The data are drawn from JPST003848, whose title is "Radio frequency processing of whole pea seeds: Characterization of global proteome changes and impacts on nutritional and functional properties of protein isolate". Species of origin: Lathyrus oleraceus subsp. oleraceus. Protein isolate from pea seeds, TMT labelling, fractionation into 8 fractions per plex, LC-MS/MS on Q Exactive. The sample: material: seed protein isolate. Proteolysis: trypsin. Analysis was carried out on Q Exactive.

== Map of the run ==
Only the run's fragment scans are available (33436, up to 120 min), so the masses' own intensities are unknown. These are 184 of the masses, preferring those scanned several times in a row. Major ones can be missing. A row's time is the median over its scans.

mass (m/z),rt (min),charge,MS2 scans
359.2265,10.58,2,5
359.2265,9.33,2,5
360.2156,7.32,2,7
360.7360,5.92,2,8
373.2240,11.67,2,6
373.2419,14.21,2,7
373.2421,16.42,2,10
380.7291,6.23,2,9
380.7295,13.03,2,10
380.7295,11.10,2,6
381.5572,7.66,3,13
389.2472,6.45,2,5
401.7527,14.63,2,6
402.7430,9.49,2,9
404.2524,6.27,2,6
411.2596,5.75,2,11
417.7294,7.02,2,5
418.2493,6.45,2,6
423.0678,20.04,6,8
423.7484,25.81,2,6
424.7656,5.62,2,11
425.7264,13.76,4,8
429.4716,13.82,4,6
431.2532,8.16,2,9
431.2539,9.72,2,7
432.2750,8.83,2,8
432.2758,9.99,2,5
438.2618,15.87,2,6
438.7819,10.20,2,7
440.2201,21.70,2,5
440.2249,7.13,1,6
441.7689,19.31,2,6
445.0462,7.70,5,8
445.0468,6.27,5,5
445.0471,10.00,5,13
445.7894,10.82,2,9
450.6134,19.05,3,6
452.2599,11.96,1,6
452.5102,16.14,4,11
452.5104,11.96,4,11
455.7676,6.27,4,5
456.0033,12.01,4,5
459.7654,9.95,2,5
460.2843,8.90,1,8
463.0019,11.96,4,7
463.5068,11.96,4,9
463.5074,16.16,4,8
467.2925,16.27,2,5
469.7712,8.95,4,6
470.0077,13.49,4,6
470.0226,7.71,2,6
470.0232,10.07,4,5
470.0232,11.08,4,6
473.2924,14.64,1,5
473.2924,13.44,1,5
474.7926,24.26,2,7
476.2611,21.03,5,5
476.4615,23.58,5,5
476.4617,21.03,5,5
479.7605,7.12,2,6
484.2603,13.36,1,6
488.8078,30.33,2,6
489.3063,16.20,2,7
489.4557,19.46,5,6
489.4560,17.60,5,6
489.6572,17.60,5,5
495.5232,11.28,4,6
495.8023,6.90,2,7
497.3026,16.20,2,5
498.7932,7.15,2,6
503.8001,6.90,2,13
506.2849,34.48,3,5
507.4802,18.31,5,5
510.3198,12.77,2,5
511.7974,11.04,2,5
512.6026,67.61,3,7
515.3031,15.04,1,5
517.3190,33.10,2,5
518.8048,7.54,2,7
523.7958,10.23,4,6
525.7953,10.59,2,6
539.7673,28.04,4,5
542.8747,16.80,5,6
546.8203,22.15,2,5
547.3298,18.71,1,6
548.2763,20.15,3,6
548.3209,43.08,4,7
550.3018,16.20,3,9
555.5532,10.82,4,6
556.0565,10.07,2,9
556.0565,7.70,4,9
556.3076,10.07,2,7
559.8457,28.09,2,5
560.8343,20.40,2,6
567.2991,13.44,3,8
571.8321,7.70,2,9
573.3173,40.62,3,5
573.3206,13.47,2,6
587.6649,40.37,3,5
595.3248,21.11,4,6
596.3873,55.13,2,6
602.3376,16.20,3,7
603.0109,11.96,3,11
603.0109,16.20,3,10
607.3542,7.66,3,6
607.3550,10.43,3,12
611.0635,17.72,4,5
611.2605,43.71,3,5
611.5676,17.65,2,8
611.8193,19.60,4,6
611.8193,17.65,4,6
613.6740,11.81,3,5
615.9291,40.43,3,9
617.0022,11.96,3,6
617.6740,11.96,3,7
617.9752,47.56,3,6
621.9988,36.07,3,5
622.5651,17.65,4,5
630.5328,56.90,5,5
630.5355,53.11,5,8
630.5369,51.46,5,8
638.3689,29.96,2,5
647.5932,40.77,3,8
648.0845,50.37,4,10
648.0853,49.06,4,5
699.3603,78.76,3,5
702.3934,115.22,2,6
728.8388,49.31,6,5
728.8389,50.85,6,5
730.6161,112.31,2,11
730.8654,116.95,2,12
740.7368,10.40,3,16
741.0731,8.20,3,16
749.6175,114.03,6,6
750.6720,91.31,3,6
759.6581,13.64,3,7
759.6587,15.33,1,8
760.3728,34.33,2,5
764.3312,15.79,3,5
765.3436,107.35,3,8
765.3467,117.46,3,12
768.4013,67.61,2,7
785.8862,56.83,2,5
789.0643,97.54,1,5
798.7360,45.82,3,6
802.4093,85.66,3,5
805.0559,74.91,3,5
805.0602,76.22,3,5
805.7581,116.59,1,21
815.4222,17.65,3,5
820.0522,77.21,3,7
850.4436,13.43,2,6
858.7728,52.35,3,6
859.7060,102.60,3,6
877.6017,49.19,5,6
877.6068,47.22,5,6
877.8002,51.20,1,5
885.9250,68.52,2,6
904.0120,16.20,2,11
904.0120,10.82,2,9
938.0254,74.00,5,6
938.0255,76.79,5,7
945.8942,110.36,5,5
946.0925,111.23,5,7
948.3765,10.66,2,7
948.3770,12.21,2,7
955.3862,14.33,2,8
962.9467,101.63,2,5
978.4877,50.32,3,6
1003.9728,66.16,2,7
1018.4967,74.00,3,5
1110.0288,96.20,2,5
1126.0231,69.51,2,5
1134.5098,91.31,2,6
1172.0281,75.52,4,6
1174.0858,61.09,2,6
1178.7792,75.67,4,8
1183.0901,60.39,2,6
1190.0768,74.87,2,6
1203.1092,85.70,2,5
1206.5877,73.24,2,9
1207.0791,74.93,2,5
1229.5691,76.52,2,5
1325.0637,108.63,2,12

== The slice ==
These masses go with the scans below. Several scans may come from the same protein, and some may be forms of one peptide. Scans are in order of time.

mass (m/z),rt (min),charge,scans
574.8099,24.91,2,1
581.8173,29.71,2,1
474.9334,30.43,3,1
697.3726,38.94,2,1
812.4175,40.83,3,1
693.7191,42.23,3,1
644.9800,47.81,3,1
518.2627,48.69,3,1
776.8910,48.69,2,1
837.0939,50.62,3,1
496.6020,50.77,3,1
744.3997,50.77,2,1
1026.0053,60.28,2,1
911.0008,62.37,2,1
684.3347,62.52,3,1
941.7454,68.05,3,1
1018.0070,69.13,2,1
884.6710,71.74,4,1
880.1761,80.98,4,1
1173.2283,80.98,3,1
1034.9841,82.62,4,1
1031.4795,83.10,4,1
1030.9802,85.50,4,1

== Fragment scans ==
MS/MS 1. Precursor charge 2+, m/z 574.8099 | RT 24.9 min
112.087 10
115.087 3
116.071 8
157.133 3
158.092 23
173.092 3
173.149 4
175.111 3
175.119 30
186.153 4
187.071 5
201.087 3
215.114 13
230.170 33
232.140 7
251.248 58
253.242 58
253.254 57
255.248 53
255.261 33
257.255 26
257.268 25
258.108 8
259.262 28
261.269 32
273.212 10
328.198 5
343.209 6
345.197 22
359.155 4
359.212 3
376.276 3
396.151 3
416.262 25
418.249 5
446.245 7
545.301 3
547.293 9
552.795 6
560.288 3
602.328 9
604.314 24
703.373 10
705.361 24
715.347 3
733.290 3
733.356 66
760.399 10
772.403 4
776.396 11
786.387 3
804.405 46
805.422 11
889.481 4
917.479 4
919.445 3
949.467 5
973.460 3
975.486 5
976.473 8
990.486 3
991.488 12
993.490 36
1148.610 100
Marked peaks: {"y1": 175.119, "y2": 232.140, "y4": 416.262, "y5": 545.301, "y6": 602.328, "y7": 703.373, "b1": 345.197, "b2": 446.245, "b3": 547.293, "b4": 604.314, "b5": 733.356, "b7": 917.479, "y1-NH3": 158.092, "y2-NH3": 215.114, "y3-NH3": 328.198, "b5-H2O": 715.347, "b6-H2O": 786.387, "a2": 418.249, "a5": 705.361, "a7": 889.481, "parent": 1148.610, "internal GEA": 258.108, "internal TGEA": 359.155, "immonium R-NH3": 112.087, "tag ion": 230.170}
Rank 1: [TMT6plex]-DTTGEALGR
Confidence in the match: almost certain, 99%
From: a variant or close relative of Histidine kinase/HSP90-like ATPase domain-containing protein (KIW84_054678, A0A9D5AIS4)

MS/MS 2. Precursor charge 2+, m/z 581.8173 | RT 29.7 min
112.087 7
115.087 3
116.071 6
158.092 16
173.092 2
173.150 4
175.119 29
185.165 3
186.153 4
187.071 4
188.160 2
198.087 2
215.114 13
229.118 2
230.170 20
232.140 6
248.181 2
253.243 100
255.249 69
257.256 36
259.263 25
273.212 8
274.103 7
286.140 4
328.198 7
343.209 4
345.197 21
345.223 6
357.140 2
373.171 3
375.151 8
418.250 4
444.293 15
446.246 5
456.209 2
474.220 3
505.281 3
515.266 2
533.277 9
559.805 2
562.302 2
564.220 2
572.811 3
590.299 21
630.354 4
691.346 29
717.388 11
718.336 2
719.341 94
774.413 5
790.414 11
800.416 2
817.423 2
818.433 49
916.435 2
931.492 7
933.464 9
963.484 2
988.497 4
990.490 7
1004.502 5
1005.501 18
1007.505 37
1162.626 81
Marked peaks: {"y1": 175.119, "y2": 232.140, "y3": 345.223, "y4": 444.293, "y6": 630.354, "y7": 717.388, "y8": 818.433, "b1": 345.197, "b2": 446.246, "b3": 533.277, "b4": 590.299, "b5": 719.341, "b7": 931.492, "y1-NH3": 158.092, "y2-NH3": 215.114, "y3-NH3": 328.198, "b3-H2O": 515.266, "a2": 418.250, "a3": 505.281, "a4": 562.302, "a5": 691.346, "parent-H2O^2": 572.811, "parent": 1162.626, "internal SGE": 274.103, "internal GEV": 286.140, "internal SGEV": 373.171, "internal TSGE": 375.151, "immonium R-NH3": 112.087, "tag ion": 230.170}
Rank 1: [TMT6plex]-DTSGEVLGR
Confidence in the match: almost certain, 99%
From: Histidine kinase/HSP90-like ATPase domain-containing protein (KIW84_054678, A0A9D5AIS4)

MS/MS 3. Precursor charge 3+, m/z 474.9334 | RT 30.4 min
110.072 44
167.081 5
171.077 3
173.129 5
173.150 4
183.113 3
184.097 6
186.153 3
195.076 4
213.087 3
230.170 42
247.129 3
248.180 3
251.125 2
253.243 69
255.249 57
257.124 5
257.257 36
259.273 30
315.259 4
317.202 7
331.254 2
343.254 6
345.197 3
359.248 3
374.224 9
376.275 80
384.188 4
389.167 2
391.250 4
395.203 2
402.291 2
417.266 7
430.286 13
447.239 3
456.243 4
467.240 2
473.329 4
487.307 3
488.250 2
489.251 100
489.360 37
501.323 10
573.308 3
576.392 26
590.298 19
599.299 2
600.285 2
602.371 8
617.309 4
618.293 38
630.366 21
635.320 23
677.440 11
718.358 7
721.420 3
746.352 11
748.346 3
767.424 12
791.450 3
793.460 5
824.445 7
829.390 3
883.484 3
Marked peaks: {"y1": 376.275, "y2": 489.360, "y3": 576.392, "y4": 677.440, "b1": 317.202, "b2": 374.224, "b3": 489.251, "b4": 618.293, "b5": 746.352, "y1-NH3": 359.248, "b4-H2O": 600.285, "b6-H2O": 829.390, "a4": 590.298, "a5": 718.358, "tag ion": 230.170}
Rank 1: [TMT6plex]-SGDEQTSLK[TMT6plex]
Confidence in the match: almost certain, 99%
From: Histidine kinase/HSP90-like ATPase domain-containing protein (KIW84_054678, A0A9D5AIS4)

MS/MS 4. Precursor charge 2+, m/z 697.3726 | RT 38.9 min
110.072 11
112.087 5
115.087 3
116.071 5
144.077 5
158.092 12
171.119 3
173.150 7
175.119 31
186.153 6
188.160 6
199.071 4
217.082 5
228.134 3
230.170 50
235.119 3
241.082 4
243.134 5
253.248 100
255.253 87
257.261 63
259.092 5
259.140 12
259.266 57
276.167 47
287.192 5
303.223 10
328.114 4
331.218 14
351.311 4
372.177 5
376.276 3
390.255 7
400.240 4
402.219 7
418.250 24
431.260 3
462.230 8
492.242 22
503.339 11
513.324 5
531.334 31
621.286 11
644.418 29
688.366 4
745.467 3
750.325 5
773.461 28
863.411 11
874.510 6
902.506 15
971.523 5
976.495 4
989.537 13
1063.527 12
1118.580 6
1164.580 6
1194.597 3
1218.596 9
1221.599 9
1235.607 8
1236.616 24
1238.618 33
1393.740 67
Marked peaks: {"y1": 175.119, "y2": 276.167, "y4": 492.242, "y5": 621.286, "y6": 750.325, "y7": 863.411, "y8": 976.495, "y9": 1063.527, "b1": 331.218, "b2": 418.250, "b3": 531.334, "b4": 644.418, "b5": 773.461, "b6": 902.506, "b7": 989.537, "b8": 1118.580, "y1-NH3": 158.092, "y2-NH3": 259.140, "b2-H2O": 400.240, "b3-H2O": 513.324, "b7-H2O": 971.523, "a1": 303.223, "a2": 390.255, "a3": 503.339, "a5": 745.467, "a6": 874.510, "parent-H2O^2": 688.366, "parent": 1393.740, "internal LEE": 372.177, "immonium R-NH3": 112.087, "tag ion": 230.170}
Rank 1: [TMT6plex]-TSILEESETR
Confidence in the match: almost certain, 99%
From: Uncharacterized protein (KIW84_010468, A0A9D5BE63)

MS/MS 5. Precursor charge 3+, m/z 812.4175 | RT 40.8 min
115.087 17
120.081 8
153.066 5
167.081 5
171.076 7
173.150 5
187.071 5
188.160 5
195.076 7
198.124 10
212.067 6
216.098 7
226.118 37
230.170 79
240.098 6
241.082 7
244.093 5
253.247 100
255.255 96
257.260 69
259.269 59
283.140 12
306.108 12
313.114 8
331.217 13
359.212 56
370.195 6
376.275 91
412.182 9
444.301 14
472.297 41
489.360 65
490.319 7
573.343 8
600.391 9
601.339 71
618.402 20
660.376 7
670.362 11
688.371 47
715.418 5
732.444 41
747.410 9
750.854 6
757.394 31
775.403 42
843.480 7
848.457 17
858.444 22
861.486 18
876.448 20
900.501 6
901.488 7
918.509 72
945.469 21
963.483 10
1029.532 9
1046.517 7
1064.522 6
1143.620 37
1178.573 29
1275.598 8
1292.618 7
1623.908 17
Marked peaks: {"y1": 376.275, "y2": 489.360, "y3": 618.402, "y4": 732.444, "y5": 861.486, "y6": 918.509, "y8": 1143.620, "b1": 359.212, "b2": 472.297, "b3": 601.339, "b4": 688.371, "b5": 775.403, "b6": 876.448, "b7": 963.483, "b8": 1064.522, "b9": 1178.573, "b10": 1292.618, "y3-H2O": 600.391, "y4-NH3": 715.418, "y5-H2O": 843.480, "y6-H2O": 900.501, "y6-NH3": 901.488, "y7-NH3": 1029.532, "b4-H2O": 670.362, "b5-H2O": 757.394, "b6-H2O": 858.444, "b7-H2O": 945.469, "b8-H2O": 1046.517, "b10-NH3": 1275.598, "a1": 331.217, "a2": 444.301, "a3": 573.343, "a4": 660.376, "a5": 747.410, "a6": 848.457, "internal GE": 187.071, "internal PQ-CO": 198.124, "internal TN": 216.098, "internal PQ": 226.118, "internal EN": 244.093, "internal PQG": 283.140, "internal PQGE": 412.182, "tag ion": 230.170}
Rank 1: [TMT6plex]-EIESSTSTNNPQGENELK[TMT6plex]
Confidence in the match: almost certain, 99%
From: Uncharacterized protein (KIW84_010468, A0A9D5BE63)

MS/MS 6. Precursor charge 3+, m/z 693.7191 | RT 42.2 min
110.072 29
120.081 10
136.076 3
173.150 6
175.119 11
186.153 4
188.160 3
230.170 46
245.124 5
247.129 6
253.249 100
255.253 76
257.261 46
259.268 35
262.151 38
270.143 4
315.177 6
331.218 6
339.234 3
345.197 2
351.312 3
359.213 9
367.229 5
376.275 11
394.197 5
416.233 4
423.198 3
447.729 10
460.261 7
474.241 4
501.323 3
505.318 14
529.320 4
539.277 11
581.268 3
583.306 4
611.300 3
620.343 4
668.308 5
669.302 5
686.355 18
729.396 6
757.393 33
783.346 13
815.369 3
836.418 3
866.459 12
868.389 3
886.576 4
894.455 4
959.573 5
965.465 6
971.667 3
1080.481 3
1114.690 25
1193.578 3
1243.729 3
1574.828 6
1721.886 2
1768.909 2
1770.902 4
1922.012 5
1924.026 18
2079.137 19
Marked peaks: {"y1": 376.275, "y2": 505.318, "y3": 620.343, "y5": 836.418, "y6": 965.465, "y7": 1080.481, "y8": 1193.578, "b1": 359.213, "b2": 416.233, "b3": 529.320, "b4": 886.576, "b6": 1114.690, "b7": 1243.729, "b10": 1574.828, "a1": 331.218, "a3": 501.323, "parent": 2079.137, "tag ion": 230.170}
Rank 1: [TMT6plex]-EGLK[TMT6plex]LDESEDEK[TMT6plex]
Confidence in the match: highly likely, 90%
From: a variant or close relative of Histidine kinase/HSP90-like ATPase domain-containing protein (KIW84_054678, A0A9D5AIS4)

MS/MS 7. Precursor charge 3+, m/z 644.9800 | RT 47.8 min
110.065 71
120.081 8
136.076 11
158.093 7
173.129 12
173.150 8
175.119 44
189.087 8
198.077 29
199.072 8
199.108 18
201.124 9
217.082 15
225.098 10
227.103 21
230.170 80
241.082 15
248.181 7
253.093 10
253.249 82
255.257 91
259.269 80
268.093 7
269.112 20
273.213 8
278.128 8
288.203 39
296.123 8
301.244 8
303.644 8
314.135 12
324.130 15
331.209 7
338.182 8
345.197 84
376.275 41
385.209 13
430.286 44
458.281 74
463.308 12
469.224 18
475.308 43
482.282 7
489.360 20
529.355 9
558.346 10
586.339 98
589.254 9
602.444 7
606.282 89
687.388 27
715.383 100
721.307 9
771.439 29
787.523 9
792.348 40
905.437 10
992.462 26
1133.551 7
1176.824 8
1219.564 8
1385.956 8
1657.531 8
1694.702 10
Marked peaks: {"y1": 175.119, "y2": 338.182, "y3": 469.224, "y4": 606.282, "y4^2": 303.644, "y5": 721.307, "y6": 792.348, "y7": 905.437, "y8": 992.462, "b1": 345.197, "b2": 458.281, "b3": 586.339, "b4": 715.383, "y1-NH3": 158.093, "y4-NH3": 589.254, "a2": 430.286, "a3": 558.346, "a4": 687.388, "internal SI-CO": 173.129, "internal ES-CO": 189.087, "internal ES-H2O": 199.072, "internal EP-CO": 199.108, "internal SI": 201.124, "internal ES": 217.082, "internal DH-CO": 225.098, "internal EP": 227.103, "internal DH": 253.093, "internal PES-H2O": 296.123, "internal PES": 314.135, "internal ADH": 324.130, "immonium Y": 136.076, "tag ion": 230.170}
Rank 1: [TMT6plex]-DIQEPESIADHMYR
Confidence in the match: highly likely, 90%
From: 5'-deoxynucleotidase (KIW84_010600, A0A9D5BA02)

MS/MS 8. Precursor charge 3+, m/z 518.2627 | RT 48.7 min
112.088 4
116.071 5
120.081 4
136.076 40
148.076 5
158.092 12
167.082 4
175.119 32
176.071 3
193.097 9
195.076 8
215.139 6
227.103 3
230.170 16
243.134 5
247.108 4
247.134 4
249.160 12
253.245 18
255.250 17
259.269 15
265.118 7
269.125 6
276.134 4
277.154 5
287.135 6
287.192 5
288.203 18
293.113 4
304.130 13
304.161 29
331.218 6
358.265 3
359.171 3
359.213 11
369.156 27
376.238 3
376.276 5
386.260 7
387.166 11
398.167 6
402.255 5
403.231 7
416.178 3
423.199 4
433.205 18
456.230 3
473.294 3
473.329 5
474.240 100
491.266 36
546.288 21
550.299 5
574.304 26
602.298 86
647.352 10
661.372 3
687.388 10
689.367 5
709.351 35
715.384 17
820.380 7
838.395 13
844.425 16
Marked peaks: {"y1": 175.119, "y2": 304.161, "y3": 433.205, "y4": 546.288, "y5": 709.351, "y6": 838.395, "b1": 359.213, "b2": 474.240, "b3": 602.298, "b4": 715.384, "b5": 844.425, "y1-NH3": 158.092, "y2-NH3": 287.135, "y3-NH3": 416.178, "y6-H2O": 820.380, "b2-H2O": 456.230, "a1": 331.218, "a3": 574.304, "a4": 687.388, "internal LE-CO": 215.139, "internal LE": 243.134, "internal YL-CO": 249.160, "internal EY-CO": 265.118, "internal YL": 277.154, "internal EY": 293.113, "immonium R-NH3": 112.088, "immonium Y": 136.076, "tag ion": 230.170}
Rank 1: [TMT6plex]-EDQLEYLEER
Confidence in the match: almost certain, 99%
From: Histidine kinase/HSP90-like ATPase domain-containing protein (KIW84_054678, A0A9D5AIS4)

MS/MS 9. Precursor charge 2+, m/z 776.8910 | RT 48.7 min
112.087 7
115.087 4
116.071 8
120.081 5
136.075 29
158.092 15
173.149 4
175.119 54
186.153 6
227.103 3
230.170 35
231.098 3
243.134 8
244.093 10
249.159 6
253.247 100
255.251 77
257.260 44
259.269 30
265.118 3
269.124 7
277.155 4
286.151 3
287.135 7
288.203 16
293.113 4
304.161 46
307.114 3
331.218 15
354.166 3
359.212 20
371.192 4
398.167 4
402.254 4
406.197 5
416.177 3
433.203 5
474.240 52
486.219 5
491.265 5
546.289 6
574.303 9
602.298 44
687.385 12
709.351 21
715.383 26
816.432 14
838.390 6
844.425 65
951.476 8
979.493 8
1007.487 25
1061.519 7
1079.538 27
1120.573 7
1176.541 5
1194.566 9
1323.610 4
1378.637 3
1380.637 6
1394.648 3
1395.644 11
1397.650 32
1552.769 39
Same neutral mass as scan 8, in a different charge state and at about the same time. The peaks in common include scan 8's b4, b5, y1, y2, y3, y4, y5 and y6.
Marked peaks: {"y1": 175.119, "y2": 304.161, "y3": 433.203, "y4": 546.289, "y5": 709.351, "y6": 838.390, "y7": 951.476, "y8": 1079.538, "y9": 1194.566, "b1": 359.212, "b2": 474.240, "b3": 602.298, "b4": 715.383, "b5": 844.425, "b6": 1007.487, "b7": 1120.573, "y1-NH3": 158.092, "y2-H2O": 286.151, "y2-NH3": 287.135, "y3-NH3": 416.177, "y8-H2O": 1061.519, "a1": 331.218, "a3": 574.303, "a4": 687.385, "a5": 816.432, "a6": 979.493, "parent": 1552.769, "internal LE": 243.134, "internal DQ": 244.093, "internal YL-CO": 249.159, "internal EY-CO": 265.118, "internal YL": 277.155, "internal EY": 293.113, "internal QLE": 371.192, "internal LEY": 406.197, "internal DQLE": 486.219, "immonium R-NH3": 112.087, "immonium Y": 136.075, "tag ion": 230.170}
Rank 1: [TMT6plex]-EDQLEYLEER
Confidence in the match: almost certain, 99%
From: Histidine kinase/HSP90-like ATPase domain-containing protein (KIW84_054678, A0A9D5AIS4)

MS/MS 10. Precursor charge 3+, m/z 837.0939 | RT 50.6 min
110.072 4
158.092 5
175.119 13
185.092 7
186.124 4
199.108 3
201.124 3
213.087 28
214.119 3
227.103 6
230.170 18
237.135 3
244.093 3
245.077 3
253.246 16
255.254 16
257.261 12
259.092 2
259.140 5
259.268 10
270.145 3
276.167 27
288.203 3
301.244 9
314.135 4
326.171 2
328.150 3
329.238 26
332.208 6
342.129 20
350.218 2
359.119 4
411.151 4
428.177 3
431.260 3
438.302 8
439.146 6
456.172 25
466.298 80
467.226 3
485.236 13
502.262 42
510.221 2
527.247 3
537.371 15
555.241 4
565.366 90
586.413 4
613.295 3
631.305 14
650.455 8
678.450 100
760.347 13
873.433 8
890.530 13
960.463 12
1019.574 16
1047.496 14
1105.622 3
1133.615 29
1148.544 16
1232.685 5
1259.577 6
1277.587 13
Marked peaks: {"y1": 175.119, "y2": 276.167, "y4": 502.262, "y5": 631.305, "y6": 760.347, "y7": 873.433, "y8": 960.463, "y9": 1047.496, "y10": 1148.544, "y11": 1277.587, "b1": 329.238, "b2": 466.298, "b3": 565.366, "b4": 678.450, "b6": 890.530, "b7": 1019.574, "b8": 1133.615, "b9": 1232.685, "y1-NH3": 158.092, "y2-NH3": 259.140, "y4-NH3": 485.236, "y5-H2O": 613.295, "y11-H2O": 1259.577, "a1": 301.244, "a2": 438.302, "a3": 537.371, "a4": 650.455, "a8": 1105.622, "internal PD-CO": 185.092, "internal NV-CO": 186.124, "internal EP-CO": 199.108, "internal SL": 201.124, "internal PD": 213.087, "internal NV": 214.119, "internal EP": 227.103, "internal HV": 237.135, "internal EN": 244.093, "internal DE": 245.077, "internal EE": 259.092, "internal LPD": 326.171, "internal PET": 328.150, "internal PDE": 342.129, "internal HVL": 350.218, "internal DEN": 359.119, "internal PDEN": 456.172, "internal PDENV": 555.241, "immonium H": 110.072, "tag ion": 230.170}
Rank 1: [TMT6plex]-VHVLPDENVETSSLEEPETR
Confidence in the match: almost certain, 99%
From: Uncharacterized protein (KIW84_010468, A0A9D5BE63)

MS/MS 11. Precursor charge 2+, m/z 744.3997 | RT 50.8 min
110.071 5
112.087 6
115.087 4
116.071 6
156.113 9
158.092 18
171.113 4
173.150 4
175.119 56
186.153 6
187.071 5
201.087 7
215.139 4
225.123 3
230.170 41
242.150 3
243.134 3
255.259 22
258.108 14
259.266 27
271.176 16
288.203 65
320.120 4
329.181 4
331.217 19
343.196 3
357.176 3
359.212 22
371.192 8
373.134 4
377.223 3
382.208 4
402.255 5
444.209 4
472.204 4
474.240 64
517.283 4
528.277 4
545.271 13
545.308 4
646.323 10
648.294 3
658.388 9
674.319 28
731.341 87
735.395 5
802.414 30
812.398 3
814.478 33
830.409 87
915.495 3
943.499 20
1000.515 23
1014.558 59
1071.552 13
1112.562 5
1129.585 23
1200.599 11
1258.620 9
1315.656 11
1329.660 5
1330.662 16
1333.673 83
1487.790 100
Marked peaks: {"y1": 175.119, "y2": 288.203, "y5": 545.308, "y6": 658.388, "y8": 814.478, "y10": 1014.558, "y11": 1129.585, "b1": 359.212, "b2": 474.240, "b3": 545.271, "b4": 674.319, "b5": 731.341, "b6": 830.409, "b7": 943.499, "b8": 1000.515, "b9": 1071.552, "b10": 1200.599, "y1-NH3": 158.092, "y2-NH3": 271.176, "y5-NH3": 528.277, "y11-NH3": 1112.562, "b6-H2O": 812.398, "a1": 331.217, "a3": 517.283, "a4": 646.323, "a6": 802.414, "a7": 915.495, "parent-H2O^2": 735.395, "parent": 1487.790, "internal IG": 171.113, "internal DA": 187.071, "internal AE": 201.087, "internal EL-CO": 215.139, "internal EL-H2O": 225.123, "internal IGA": 242.150, "internal EL": 243.134, "internal AEG": 258.108, "internal AEGV": 357.176, "internal IGAE": 371.192, "internal DAEG": 373.134, "immonium R-NH3": 112.087, "tag ion": 230.170}
Rank 1: [TMT6plex]-EDAEGVIGAELR
Confidence in the match: almost certain, 99%
From: SMP domain-containing protein (KIW84_061670, A0A9D4W6B4)

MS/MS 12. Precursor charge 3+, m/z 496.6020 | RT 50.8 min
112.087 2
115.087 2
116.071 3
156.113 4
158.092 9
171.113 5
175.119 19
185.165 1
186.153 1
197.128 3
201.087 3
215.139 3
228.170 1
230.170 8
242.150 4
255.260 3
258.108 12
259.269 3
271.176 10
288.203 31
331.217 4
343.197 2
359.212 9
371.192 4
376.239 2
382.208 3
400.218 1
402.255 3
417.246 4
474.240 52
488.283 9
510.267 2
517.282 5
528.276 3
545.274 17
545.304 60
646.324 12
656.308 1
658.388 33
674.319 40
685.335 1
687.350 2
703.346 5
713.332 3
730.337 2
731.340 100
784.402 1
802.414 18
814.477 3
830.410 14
Same neutral mass as scan 11, in a different charge state and at about the same time. Recurring here: scan 11's b4, b5, b6, y1, y2, y5, y6 and y8.
Marked peaks: {"y1": 175.119, "y2": 288.203, "y3": 417.246, "y4": 488.283, "y5": 545.304, "y6": 658.388, "y8": 814.477, "b1": 359.212, "b2": 474.240, "b3": 545.274, "b4": 674.319, "b5": 731.340, "b6": 830.410, "y1-NH3": 158.092, "y2-NH3": 271.176, "y3-NH3": 400.218, "y5-NH3": 528.276, "b4-H2O": 656.308, "b5-H2O": 713.332, "a1": 331.217, "a3": 517.282, "a4": 646.324, "a5": 703.346, "a6": 802.414, "internal IG": 171.113, "internal AE": 201.087, "internal IGA": 242.150, "internal AEG": 258.108, "internal IGAE": 371.192, "immonium R-NH3": 112.087, "tag ion": 230.170}
Rank 1: [TMT6plex]-EDAEGVIGAELR
Confidence in the match: almost certain, 99%
From: SMP domain-containing protein (KIW84_061670, A0A9D4W6B4)

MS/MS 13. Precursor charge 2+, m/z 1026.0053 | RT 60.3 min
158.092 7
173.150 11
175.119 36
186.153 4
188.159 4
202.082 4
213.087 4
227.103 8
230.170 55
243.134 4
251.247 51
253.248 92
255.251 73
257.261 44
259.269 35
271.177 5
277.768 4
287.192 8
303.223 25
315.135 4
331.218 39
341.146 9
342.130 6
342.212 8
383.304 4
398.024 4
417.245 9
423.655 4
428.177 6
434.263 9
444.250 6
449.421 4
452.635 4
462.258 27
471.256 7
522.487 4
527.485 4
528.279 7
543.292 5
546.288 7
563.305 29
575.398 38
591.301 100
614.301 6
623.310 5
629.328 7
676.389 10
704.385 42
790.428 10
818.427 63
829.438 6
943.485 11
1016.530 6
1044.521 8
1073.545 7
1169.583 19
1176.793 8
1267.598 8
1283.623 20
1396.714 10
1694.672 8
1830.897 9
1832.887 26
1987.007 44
Marked peaks: {"y1": 175.119, "y3": 417.245, "y4": 546.288, "b1": 331.218, "b2": 462.258, "b3": 591.301, "b4": 704.385, "b5": 818.427, "b7": 1044.521, "y1-NH3": 158.092, "y2-NH3": 271.177, "y4-H2O": 528.279, "y5-CH4SO": 629.328, "y7-CH4SO": 829.438, "y8-CH4SO": 943.485, "y10-CH4SO": 1169.583, "y11-CH4SO": 1283.623, "y12-CH4SO": 1396.714, "b2-H2O": 444.250, "a1": 303.223, "a2": 434.263, "a3": 563.305, "a4": 676.389, "a5": 790.428, "a7": 1016.530, "internal NPE": 341.146, "internal PENS": 428.177, "tag ion": 230.170}
Rank 1: [TMT6plex]-TMEINPENSIM[Oxidation]EELR
Confidence in the match: almost certain, 99%
From: Histidine kinase/HSP90-like ATPase domain-containing protein (KIW84_054678, A0A9D5AIS4)

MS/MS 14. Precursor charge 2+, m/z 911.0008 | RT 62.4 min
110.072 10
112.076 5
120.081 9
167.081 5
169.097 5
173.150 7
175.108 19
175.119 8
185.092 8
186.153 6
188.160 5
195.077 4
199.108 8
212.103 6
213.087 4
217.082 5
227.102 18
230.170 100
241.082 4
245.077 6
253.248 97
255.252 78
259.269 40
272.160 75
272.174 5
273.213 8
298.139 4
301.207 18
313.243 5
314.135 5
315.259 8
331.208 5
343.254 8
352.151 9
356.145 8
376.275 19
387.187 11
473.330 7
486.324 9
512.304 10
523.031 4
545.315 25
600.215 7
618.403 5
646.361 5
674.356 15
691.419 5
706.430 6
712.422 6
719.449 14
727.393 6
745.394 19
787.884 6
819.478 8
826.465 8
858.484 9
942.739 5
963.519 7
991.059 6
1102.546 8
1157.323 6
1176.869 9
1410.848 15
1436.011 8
Marked peaks: {"y1": 376.275, "y3": 618.403, "y4": 719.449, "y6": 963.519, "b1": 343.254, "b3": 545.315, "b4": 674.356, "b5": 745.394, "b6": 858.484, "b8": 1102.546, "a1": 315.259, "a4": 646.361, "tag ion": 230.170}
Rank 1: [TMT6plex]-LSDEAIEDTLEK[TMT6plex]
Confidence in the match: almost certain, 99%
From: Cullin-1 (KIW84_014241, A0A9D5BM60)

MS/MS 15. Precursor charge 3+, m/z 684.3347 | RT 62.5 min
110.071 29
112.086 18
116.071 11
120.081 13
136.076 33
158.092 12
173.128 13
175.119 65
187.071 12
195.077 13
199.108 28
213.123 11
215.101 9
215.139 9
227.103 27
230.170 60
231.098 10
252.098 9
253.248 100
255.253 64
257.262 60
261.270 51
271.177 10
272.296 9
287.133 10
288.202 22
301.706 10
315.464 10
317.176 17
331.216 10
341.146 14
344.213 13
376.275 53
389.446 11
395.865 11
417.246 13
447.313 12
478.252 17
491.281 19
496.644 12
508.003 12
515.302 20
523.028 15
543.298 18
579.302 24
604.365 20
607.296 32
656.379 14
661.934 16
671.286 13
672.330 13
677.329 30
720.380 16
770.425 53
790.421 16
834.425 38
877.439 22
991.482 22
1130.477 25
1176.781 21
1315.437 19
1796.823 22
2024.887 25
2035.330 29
Same neutral mass as scan 13, in a different charge state, but 2 min later. A modification may sit on another residue here, which would move the fragments between the two sites. Shared peaks include scan 13's b1, y1 and y3.
Marked peaks: {"y1": 175.119, "y2": 288.202, "y3": 417.246, "y5": 677.329, "y6": 790.421, "y7": 877.439, "y8": 991.482, "b1": 331.216, "b2": 478.252, "b3": 607.296, "b4": 720.380, "b5": 834.425, "y1-NH3": 158.092, "y2-NH3": 271.177, "b3-CH4SO": 543.298, "b4-CH4SO": 656.379, "b5-CH4SO": 770.425, "a3": 579.302, "internal NPE": 341.146, "immonium R-NH3": 112.086, "tag ion": 230.170}
Rank 1: [TMT6plex]-TM[Oxidation]EINPENSIMEELR
Confidence in the match: highly likely, 90%
From: Histidine kinase/HSP90-like ATPase domain-containing protein (KIW84_054678, A0A9D5AIS4)

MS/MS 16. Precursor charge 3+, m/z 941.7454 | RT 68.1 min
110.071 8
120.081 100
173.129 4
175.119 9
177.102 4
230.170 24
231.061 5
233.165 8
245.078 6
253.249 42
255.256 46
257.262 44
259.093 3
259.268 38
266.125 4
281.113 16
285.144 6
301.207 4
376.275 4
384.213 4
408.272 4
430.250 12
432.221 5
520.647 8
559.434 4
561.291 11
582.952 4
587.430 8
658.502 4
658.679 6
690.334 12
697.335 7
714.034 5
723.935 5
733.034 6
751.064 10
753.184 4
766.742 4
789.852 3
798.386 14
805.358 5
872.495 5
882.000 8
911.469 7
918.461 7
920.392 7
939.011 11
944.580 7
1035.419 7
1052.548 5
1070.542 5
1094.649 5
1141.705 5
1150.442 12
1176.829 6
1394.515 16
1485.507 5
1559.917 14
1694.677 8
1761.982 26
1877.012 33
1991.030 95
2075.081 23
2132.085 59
Marked peaks: {"y1": 175.119, "y3": 432.221, "y4^2": 285.144, "y6": 697.335, "y7": 798.386, "y8": 911.469, "b1": 301.207, "b2": 430.250, "b3": 561.291, "b4": 690.334, "b5": 805.358, "b6": 920.392, "b7": 1035.419, "b8": 1150.442, "b10": 1394.515, "internal GAH": 266.125, "immonium H": 110.071, "immonium F": 120.081, "tag ion": 230.170}
Rank 1: [TMT6plex]-AEMEDDDDEDFLEELTGAHQER
Confidence in the match: almost certain, 99%
From: Uncharacterized protein (KIW84_011416, A0A9D5GUX1)

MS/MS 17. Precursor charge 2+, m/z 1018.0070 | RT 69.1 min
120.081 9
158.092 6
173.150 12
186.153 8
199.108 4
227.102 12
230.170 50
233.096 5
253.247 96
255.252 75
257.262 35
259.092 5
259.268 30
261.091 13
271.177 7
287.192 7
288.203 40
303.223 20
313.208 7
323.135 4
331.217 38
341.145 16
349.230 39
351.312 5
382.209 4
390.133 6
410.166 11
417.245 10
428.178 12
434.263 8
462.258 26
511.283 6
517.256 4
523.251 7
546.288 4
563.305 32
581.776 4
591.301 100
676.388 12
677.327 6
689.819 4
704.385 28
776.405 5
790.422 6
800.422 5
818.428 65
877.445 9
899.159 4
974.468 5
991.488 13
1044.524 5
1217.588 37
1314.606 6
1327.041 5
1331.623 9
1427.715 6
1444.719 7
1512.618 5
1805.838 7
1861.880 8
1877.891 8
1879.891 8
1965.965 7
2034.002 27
Compared with scan 15, the neutral mass is about 15.98 Da lighter. Shared peaks include scan 15's b1, y2, y3, y5, y7 and y8. Shifted by that mass: that scan's b2 to 462.258, b3 to 591.301, b4 to 704.385, b5 to 818.428.
Marked peaks: {"y2": 288.203, "y3": 417.245, "y4": 546.288, "y5": 677.327, "y7": 877.445, "y8": 991.488, "y10": 1217.588, "y11": 1331.623, "y12": 1444.719, "b1": 331.217, "b2": 462.258, "b3": 591.301, "b4": 704.385, "b5": 818.428, "b7": 1044.524, "y1-NH3": 158.092, "y2-NH3": 271.177, "y8-NH3": 974.468, "y11-NH3": 1314.606, "b5-H2O": 800.422, "a1": 303.223, "a2": 434.263, "a3": 563.305, "a4": 676.388, "internal PE-CO": 199.108, "internal PE": 227.102, "internal ME-CO": 233.096, "internal EE": 259.092, "internal ME": 261.091, "internal NPE-H2O": 323.135, "internal NPE": 341.145, "internal MEE": 390.133, "internal PENS": 428.178, "tag ion": 230.170}
Rank 1: [TMT6plex]-TMEINPENSIMEELR
Confidence in the match: almost certain, 99%
From: Histidine kinase/HSP90-like ATPase domain-containing protein (KIW84_054678, A0A9D5AIS4)

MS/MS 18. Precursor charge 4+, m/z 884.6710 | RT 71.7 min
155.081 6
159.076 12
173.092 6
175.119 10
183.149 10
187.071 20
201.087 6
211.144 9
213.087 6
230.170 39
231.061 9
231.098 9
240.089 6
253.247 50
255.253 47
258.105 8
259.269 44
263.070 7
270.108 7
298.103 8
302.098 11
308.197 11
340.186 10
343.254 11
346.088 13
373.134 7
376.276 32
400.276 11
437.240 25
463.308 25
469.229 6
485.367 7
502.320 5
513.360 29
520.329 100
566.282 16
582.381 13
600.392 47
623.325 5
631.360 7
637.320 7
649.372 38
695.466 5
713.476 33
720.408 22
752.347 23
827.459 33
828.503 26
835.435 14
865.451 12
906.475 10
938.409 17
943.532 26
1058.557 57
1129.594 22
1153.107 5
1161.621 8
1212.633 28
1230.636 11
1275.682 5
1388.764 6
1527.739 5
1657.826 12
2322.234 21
Marked peaks: {"y1": 376.276, "y2": 463.308, "y3": 520.329, "y4": 649.372, "y5": 720.408, "y6": 835.435, "y7": 906.475, "y14": 1657.826, "b1": 343.254, "b2": 400.276, "b3": 513.360, "b4": 600.392, "b5": 713.476, "b6": 828.503, "b7": 943.532, "b8": 1058.557, "b9": 1129.594, "b10": 1230.636, "y3-H2O": 502.320, "y4-H2O": 631.360, "b4-H2O": 582.381, "b5-H2O": 695.466, "b10-H2O": 1212.633, "b13-H2O": 1527.739, "a3": 485.367, "internal AT-H2O": 155.081, "internal DA-CO": 159.076, "internal AT": 173.092, "internal PL-CO": 183.149, "internal DA": 187.071, "internal EA": 201.087, "internal PL": 211.144, "internal TE-H2O": 213.087, "internal DD": 231.061, "internal TE": 231.098, "internal DM[Oxidation]": 263.070, "internal DDA": 302.098, "internal PPL": 308.197, "internal PLE": 340.186, "internal DDD": 346.088, "internal ADAD": 373.134, "internal PPLE": 437.240, "internal PLEE": 469.229, "internal PPLEE": 566.282, "internal PPLEEA": 637.320, "tag ion": 230.170}
Rank 1: [TMT6plex]-LGLSIDDDATEADADM[Oxidation]PPLEEADADAEGSK[TMT6plex]
Confidence in the match: almost certain, 99%
From: Histidine kinase/HSP90-like ATPase domain-containing protein (KIW84_054678, A0A9D5AIS4)

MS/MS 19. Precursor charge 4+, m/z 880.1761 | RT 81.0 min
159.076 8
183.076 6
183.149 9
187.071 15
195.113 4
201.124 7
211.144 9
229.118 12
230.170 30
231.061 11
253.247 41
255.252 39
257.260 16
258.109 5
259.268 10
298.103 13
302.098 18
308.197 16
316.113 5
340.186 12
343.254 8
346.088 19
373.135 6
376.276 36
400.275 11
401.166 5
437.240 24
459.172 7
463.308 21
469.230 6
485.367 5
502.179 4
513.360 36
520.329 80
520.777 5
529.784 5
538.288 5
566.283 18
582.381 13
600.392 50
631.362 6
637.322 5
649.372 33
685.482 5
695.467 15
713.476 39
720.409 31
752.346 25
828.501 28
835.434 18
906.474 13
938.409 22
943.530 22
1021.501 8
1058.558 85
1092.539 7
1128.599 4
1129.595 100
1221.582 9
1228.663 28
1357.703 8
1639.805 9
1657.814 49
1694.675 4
Marked peaks: {"y1": 376.276, "y2": 463.308, "y3": 520.329, "y4": 649.372, "y5": 720.409, "y6": 835.434, "y7": 906.474, "y8": 1021.501, "y9": 1092.539, "y10": 1221.582, "y14": 1657.814, "b1": 343.254, "b2": 400.275, "b3": 513.360, "b4": 600.392, "b5": 713.476, "b6": 828.501, "b7": 943.530, "b8": 1058.558, "b9": 1129.595, "b10": 1228.663, "b11": 1357.703, "y4-H2O": 631.362, "y14-H2O": 1639.805, "b4-H2O": 582.381, "b5-H2O": 695.467, "a3": 485.367, "a5": 685.482, "internal DA-CO": 159.076, "internal PL-CO": 183.149, "internal DA": 187.071, "internal PP": 195.113, "internal LS": 201.124, "internal PL": 211.144, "internal ID": 229.118, "internal DD": 231.061, "internal ADA": 258.109, "internal EAD-H2O": 298.103, "internal DDA": 302.098, "internal PPL": 308.197, "internal EAD": 316.113, "internal PLE": 340.186, "internal DDD": 346.088, "internal ADAD": 373.135, "internal DDAV": 401.166, "internal PPLE": 437.240, "internal IDDD": 459.172, "internal PLEE": 469.230, "internal PPLEE": 566.283, "internal PPLEEA": 637.322, "tag ion": 230.170}
Rank 1: [TMT6plex]-LGLSIDDDAVEADADMPPLEEADADAEGSK[TMT6plex]
Confidence in the match: almost certain, 99%
From: a variant or close relative of Histidine kinase/HSP90-like ATPase domain-containing protein (KIW84_054678, A0A9D5AIS4)

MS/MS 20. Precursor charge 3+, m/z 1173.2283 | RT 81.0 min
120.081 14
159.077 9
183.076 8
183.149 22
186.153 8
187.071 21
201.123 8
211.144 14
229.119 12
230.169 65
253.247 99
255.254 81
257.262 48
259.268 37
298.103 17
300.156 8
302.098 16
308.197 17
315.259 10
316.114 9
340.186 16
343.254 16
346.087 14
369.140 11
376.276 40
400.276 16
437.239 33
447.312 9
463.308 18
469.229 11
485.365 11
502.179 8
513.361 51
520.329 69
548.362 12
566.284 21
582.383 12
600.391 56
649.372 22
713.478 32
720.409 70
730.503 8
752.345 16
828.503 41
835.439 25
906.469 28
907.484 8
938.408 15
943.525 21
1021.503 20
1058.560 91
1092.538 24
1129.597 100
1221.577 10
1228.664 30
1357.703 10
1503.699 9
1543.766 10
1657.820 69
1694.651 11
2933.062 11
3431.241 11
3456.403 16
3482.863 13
Same neutral mass as scan 19, at another charge and at about the same time. Recurring here: that scan's y4, y5, y6, y7, y8, y9, y10 and y14.
Marked peaks: {"y1": 376.276, "y2": 463.308, "y3": 520.329, "y4": 649.372, "y5": 720.409, "y6": 835.439, "y7": 906.469, "y8": 1021.503, "y9": 1092.538, "y10": 1221.577, "y14": 1657.820, "b1": 343.254, "b2": 400.276, "b3": 513.361, "b4": 600.391, "b5": 713.478, "b6": 828.503, "b7": 943.525, "b8": 1058.560, "b9": 1129.597, "b10": 1228.664, "b11": 1357.703, "b13": 1543.766, "b4-H2O": 582.383, "a1": 315.259, "a3": 485.365, "internal DA-CO": 159.077, "internal PL-CO": 183.149, "internal DA": 187.071, "internal LS": 201.123, "internal PL": 211.144, "internal ID": 229.119, "internal EAD-H2O": 298.103, "internal AVE": 300.156, "internal DDA": 302.098, "internal PPL": 308.197, "internal EAD": 316.114, "internal PLE": 340.186, "internal DDD": 346.087, "internal PPLE": 437.239, "internal PLEE": 469.229, "internal PPLEE": 566.284, "tag ion": 230.169}
Rank 1: [TMT6plex]-LGLSIDDDAVEADADMPPLEEADADAEGSK[TMT6plex]
Confidence in the match: almost certain, 99%
From: a variant or close relative of Histidine kinase/HSP90-like ATPase domain-containing protein (KIW84_054678, A0A9D5AIS4)

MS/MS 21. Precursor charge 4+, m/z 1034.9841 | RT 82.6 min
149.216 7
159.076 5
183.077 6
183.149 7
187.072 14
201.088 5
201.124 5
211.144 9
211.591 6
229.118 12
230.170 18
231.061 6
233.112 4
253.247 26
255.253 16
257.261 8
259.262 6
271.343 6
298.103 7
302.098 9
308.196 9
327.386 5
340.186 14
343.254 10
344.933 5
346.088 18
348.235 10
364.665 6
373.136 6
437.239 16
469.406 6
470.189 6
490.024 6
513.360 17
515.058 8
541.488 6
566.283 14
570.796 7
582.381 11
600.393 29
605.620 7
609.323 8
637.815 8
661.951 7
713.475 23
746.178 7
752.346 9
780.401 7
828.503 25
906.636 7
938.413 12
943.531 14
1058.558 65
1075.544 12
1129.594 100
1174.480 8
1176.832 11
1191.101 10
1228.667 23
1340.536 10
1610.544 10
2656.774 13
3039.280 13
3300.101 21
Relative to scan 19, this peptide measures about 619.23 Da heavier. The peaks in common include that scan's b3, b4, b5, b6, b7, b8, b9 and b10.
Marked peaks: {"y2": 233.112, "b1": 343.254, "b3": 513.360, "b4": 600.393, "b5": 713.475, "b6": 828.503, "b7": 943.531, "b8": 1058.558, "b9": 1129.594, "b10": 1228.667, "y8-CH4SO": 1075.544, "b4-H2O": 582.381, "internal DDA": 302.098, "internal PPL": 308.196, "internal PLE": 340.186, "internal DDD": 346.088, "internal ADAD": 373.136, "internal PPLE": 437.239, "internal PPLEE": 566.283, "tag ion": 230.170}
Rank 1: [TMT6plex]-LGLSIDDDAVEADADMPPLEEADADAEGSK[TMT6plex]M[Oxidation]EEVD
Confidence in the match: about even, 50%
Other possibilities: [TMT6plex]-LGLSIDDDAVEADADM[Oxidation]PPLEEADADAEGSK[TMT6plex]MEEVD (about even, 40%)
From: a variant or close relative of Histidine kinase/HSP90-like ATPase domain-containing protein (KIW84_054678, A0A9D5AIS4)

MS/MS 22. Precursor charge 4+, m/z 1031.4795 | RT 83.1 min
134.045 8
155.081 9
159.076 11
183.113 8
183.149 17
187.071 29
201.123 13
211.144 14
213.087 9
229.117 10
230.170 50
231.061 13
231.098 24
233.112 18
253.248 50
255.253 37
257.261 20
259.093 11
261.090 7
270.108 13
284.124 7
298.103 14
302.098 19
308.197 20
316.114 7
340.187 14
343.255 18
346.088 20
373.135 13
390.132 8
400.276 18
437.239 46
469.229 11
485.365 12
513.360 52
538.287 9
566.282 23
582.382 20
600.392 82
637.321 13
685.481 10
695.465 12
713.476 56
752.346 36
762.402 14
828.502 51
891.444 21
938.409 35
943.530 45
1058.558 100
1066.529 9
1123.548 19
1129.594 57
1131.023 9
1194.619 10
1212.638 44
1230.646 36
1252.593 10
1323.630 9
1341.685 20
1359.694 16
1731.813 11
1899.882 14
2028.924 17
Against scan 18, this peptide measures about 587.23 Da heavier. Recurring here: that scan's b3, b4, b5, b6, b7, b8, b9 and b10.
Marked peaks: {"y1": 134.045, "y2": 233.112, "y7": 1066.529, "y8": 1123.548, "y9": 1252.593, "y10": 1323.630, "y19^2": 1131.023, "b1": 343.255, "b2": 400.276, "b3": 513.360, "b4": 600.392, "b5": 713.476, "b6": 828.502, "b7": 943.530, "b8": 1058.558, "b9": 1129.594, "b10": 1230.646, "b11": 1359.694, "b15": 1731.813, "b4-H2O": 582.382, "b5-H2O": 695.465, "b10-H2O": 1212.638, "b11-H2O": 1341.685, "a3": 485.365, "a5": 685.481, "internal DA-CO": 159.076, "internal LS-H2O": 183.113, "internal PL-CO": 183.149, "internal DA": 187.071, "internal LS": 201.123, "internal PL": 211.144, "internal TE-H2O": 213.087, "internal ID": 229.117, "internal DD": 231.061, "internal TE": 231.098, "internal EE": 259.093, "internal ME": 261.090, "internal EAD-H2O": 298.103, "internal DDA": 302.098, "internal PPL": 308.197, "internal EAD": 316.114, "internal PLE": 340.187, "internal DDD": 346.088, "internal ADAD": 373.135, "internal MEE": 390.132, "internal PPLE": 437.239, "internal PLEE": 469.229, "internal PPLEE": 566.282, "internal PPLEEA": 637.321, "tag ion": 230.170}
Rank 1: [TMT6plex]-LGLSIDDDATEADADMPPLEEADADAEGSK[TMT6plex]MEEVD
Confidence in the match: almost certain, 99%
From: Histidine kinase/HSP90-like ATPase domain-containing protein (KIW84_054678, A0A9D5AIS4)

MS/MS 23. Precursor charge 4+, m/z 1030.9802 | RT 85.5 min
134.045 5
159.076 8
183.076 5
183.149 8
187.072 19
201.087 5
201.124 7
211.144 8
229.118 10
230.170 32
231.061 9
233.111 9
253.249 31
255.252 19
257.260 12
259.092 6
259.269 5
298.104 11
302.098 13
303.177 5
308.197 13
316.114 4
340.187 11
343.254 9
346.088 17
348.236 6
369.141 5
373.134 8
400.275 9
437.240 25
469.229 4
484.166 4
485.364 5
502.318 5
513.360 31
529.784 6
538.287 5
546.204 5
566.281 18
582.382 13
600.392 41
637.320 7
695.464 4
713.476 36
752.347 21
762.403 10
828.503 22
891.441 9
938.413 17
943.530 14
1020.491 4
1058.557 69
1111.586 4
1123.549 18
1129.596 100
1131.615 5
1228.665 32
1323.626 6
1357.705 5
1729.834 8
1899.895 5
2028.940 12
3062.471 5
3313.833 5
Relative to scan 19, this peptide measures about 603.22 Da heavier. Recurring here: scan 19's b4, b5, b6, b7, b8, b9, b10 and b11. Moved by the same mass: that scan's y3 to 1123.549 (y8 here), y5 to 1323.626 (y10 here).
Marked peaks: {"y1": 134.045, "y2": 233.111, "y8": 1123.549, "y10": 1323.626, "b1": 343.254, "b2": 400.275, "b3": 513.360, "b4": 600.392, "b5": 713.476, "b6": 828.503, "b7": 943.530, "b8": 1058.557, "b9": 1129.596, "b10": 1228.665, "b11": 1357.705, "b15": 1729.834, "b4-H2O": 582.382, "b5-H2O": 695.464, "b9-H2O": 1111.586, "a3": 485.364, "internal DA-CO": 159.076, "internal EA-H2O": 183.076, "internal PL-CO": 183.149, "internal DA": 187.072, "internal EA": 201.087, "internal LS": 201.124, "internal PL": 211.144, "internal ID": 229.118, "internal DD": 231.061, "internal EE": 259.092, "internal EAD-H2O": 298.104, "internal DDA": 302.098, "internal PPL": 308.197, "internal EAD": 316.114, "internal PLE": 340.187, "internal DDD": 346.088, "internal ADAD": 373.134, "internal PPLE": 437.240, "internal PLEE": 469.229, "internal GSK[TMT6plex]": 502.318, "internal PPLEE": 566.281, "internal PPLEEA": 637.320, "tag ion": 230.170}
Rank 1: [TMT6plex]-LGLSIDDDAVEADADMPPLEEADADAEGSK[TMT6plex]MEEVD
Confidence in the match: highly likely, 90%
From: a variant or close relative of Histidine kinase/HSP90-like ATPase domain-containing protein (KIW84_054678, A0A9D5AIS4)

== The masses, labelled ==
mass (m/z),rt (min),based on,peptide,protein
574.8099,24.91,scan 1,[TMT6plex]-DTTGEALGR,a variant or close relative of Histidine kinase/HSP90-like ATPase domain-containing protein (A0A9D5AIS4)
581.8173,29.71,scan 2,[TMT6plex]-DTSGEVLGR,Histidine kinase/HSP90-like ATPase domain-containing protein (A0A9D5AIS4)
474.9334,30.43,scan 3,[TMT6plex]-SGDEQTSLK[TMT6plex],Histidine kinase/HSP90-like ATPase domain-containing protein (A0A9D5AIS4)
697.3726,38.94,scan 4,[TMT6plex]-TSILEESETR,Uncharacterized protein (A0A9D5BE63)
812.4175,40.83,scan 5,[TMT6plex]-EIESSTSTNNPQGENELK[TMT6plex],Uncharacterized protein (A0A9D5BE63)
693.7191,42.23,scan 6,[TMT6plex]-EGLK[TMT6plex]LDESEDEK[TMT6plex],a variant or close relative of Histidine kinase/HSP90-like ATPase domain-containing protein (A0A9D5AIS4)
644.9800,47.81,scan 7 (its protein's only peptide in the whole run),[TMT6plex]-DIQEPESIADHMYR,5'-deoxynucleotidase (A0A9D5BA02) (rests on one peptide)
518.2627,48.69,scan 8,[TMT6plex]-EDQLEYLEER,Histidine kinase/HSP90-like ATPase domain-containing protein (A0A9D5AIS4)
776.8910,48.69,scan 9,[TMT6plex]-EDQLEYLEER,Histidine kinase/HSP90-like ATPase domain-containing protein (A0A9D5AIS4)
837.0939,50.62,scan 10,[TMT6plex]-VHVLPDENVETSSLEEPETR,Uncharacterized protein (A0A9D5BE63)
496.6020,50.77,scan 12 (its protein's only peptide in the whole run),[TMT6plex]-EDAEGVIGAELR,SMP domain-containing protein (A0A9D4W6B4) (rests on one peptide)
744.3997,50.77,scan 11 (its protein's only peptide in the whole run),[TMT6plex]-EDAEGVIGAELR,SMP domain-containing protein (A0A9D4W6B4) (rests on one peptide)
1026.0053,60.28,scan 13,[TMT6plex]-TMEINPENSIM[Oxidation]EELR,Histidine kinase/HSP90-like ATPase domain-containing protein (A0A9D5AIS4)
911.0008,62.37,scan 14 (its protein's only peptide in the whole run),[TMT6plex]-LSDEAIEDTLEK[TMT6plex],Cullin-1 (A0A9D5BM60) (rests on one peptide)
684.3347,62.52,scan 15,[TMT6plex]-TM[Oxidation]EINPENSIMEELR,Histidine kinase/HSP90-like ATPase domain-containing protein (A0A9D5AIS4)
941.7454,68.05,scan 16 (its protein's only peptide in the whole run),[TMT6plex]-AEMEDDDDEDFLEELTGAHQER,Uncharacterized protein (A0A9D5GUX1) (rests on one peptide)
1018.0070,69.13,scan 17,[TMT6plex]-TMEINPENSIMEELR,Histidine kinase/HSP90-like ATPase domain-containing protein (A0A9D5AIS4)
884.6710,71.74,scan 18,[TMT6plex]-LGLSIDDDATEADADM[Oxidation]PPLEEADADAEGSK[TMT6plex],Histidine kinase/HSP90-like ATPase domain-containing protein (A0A9D5AIS4)
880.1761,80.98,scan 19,[TMT6plex]-LGLSIDDDAVEADADMPPLEEADADAEGSK[TMT6plex],a variant or close relative of Histidine kinase/HSP90-like ATPase domain-containing protein (A0A9D5AIS4)
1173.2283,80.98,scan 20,[TMT6plex]-LGLSIDDDAVEADADMPPLEEADADAEGSK[TMT6plex],a variant or close relative of Histidine kinase/HSP90-like ATPase domain-containing protein (A0A9D5AIS4)
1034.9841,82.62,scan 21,[TMT6plex]-LGLSIDDDAVEADADMPPLEEADADAEGSK[TMT6plex]M[Oxidation]EEVD (site uncertain),a variant or close relative of Histidine kinase/HSP90-like ATPase domain-containing protein (A0A9D5AIS4)
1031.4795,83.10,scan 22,[TMT6plex]-LGLSIDDDATEADADMPPLEEADADAEGSK[TMT6plex]MEEVD,Histidine kinase/HSP90-like ATPase domain-containing protein (A0A9D5AIS4)
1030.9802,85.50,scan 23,[TMT6plex]-LGLSIDDDAVEADADMPPLEEADADAEGSK[TMT6plex]MEEVD,a variant or close relative of Histidine kinase/HSP90-like ATPase domain-containing protein (A0A9D5AIS4)

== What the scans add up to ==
- Scans 1, 2, 3, 6, 8, 9, 13, 15, 17, 18, 19, 20, 21, 22 and 23: 10 peptides of Histidine kinase/HSP90-like ATPase domain-containing protein (KIW84_054678, A0A9D5AIS4) or of its close relatives.
- Scans 4, 5 and 10: 3 peptides of Uncharacterized protein (KIW84_010468, A0A9D5BE63). These scans cover residues 16-33, 277-296 and 381-390 of its 458 residues.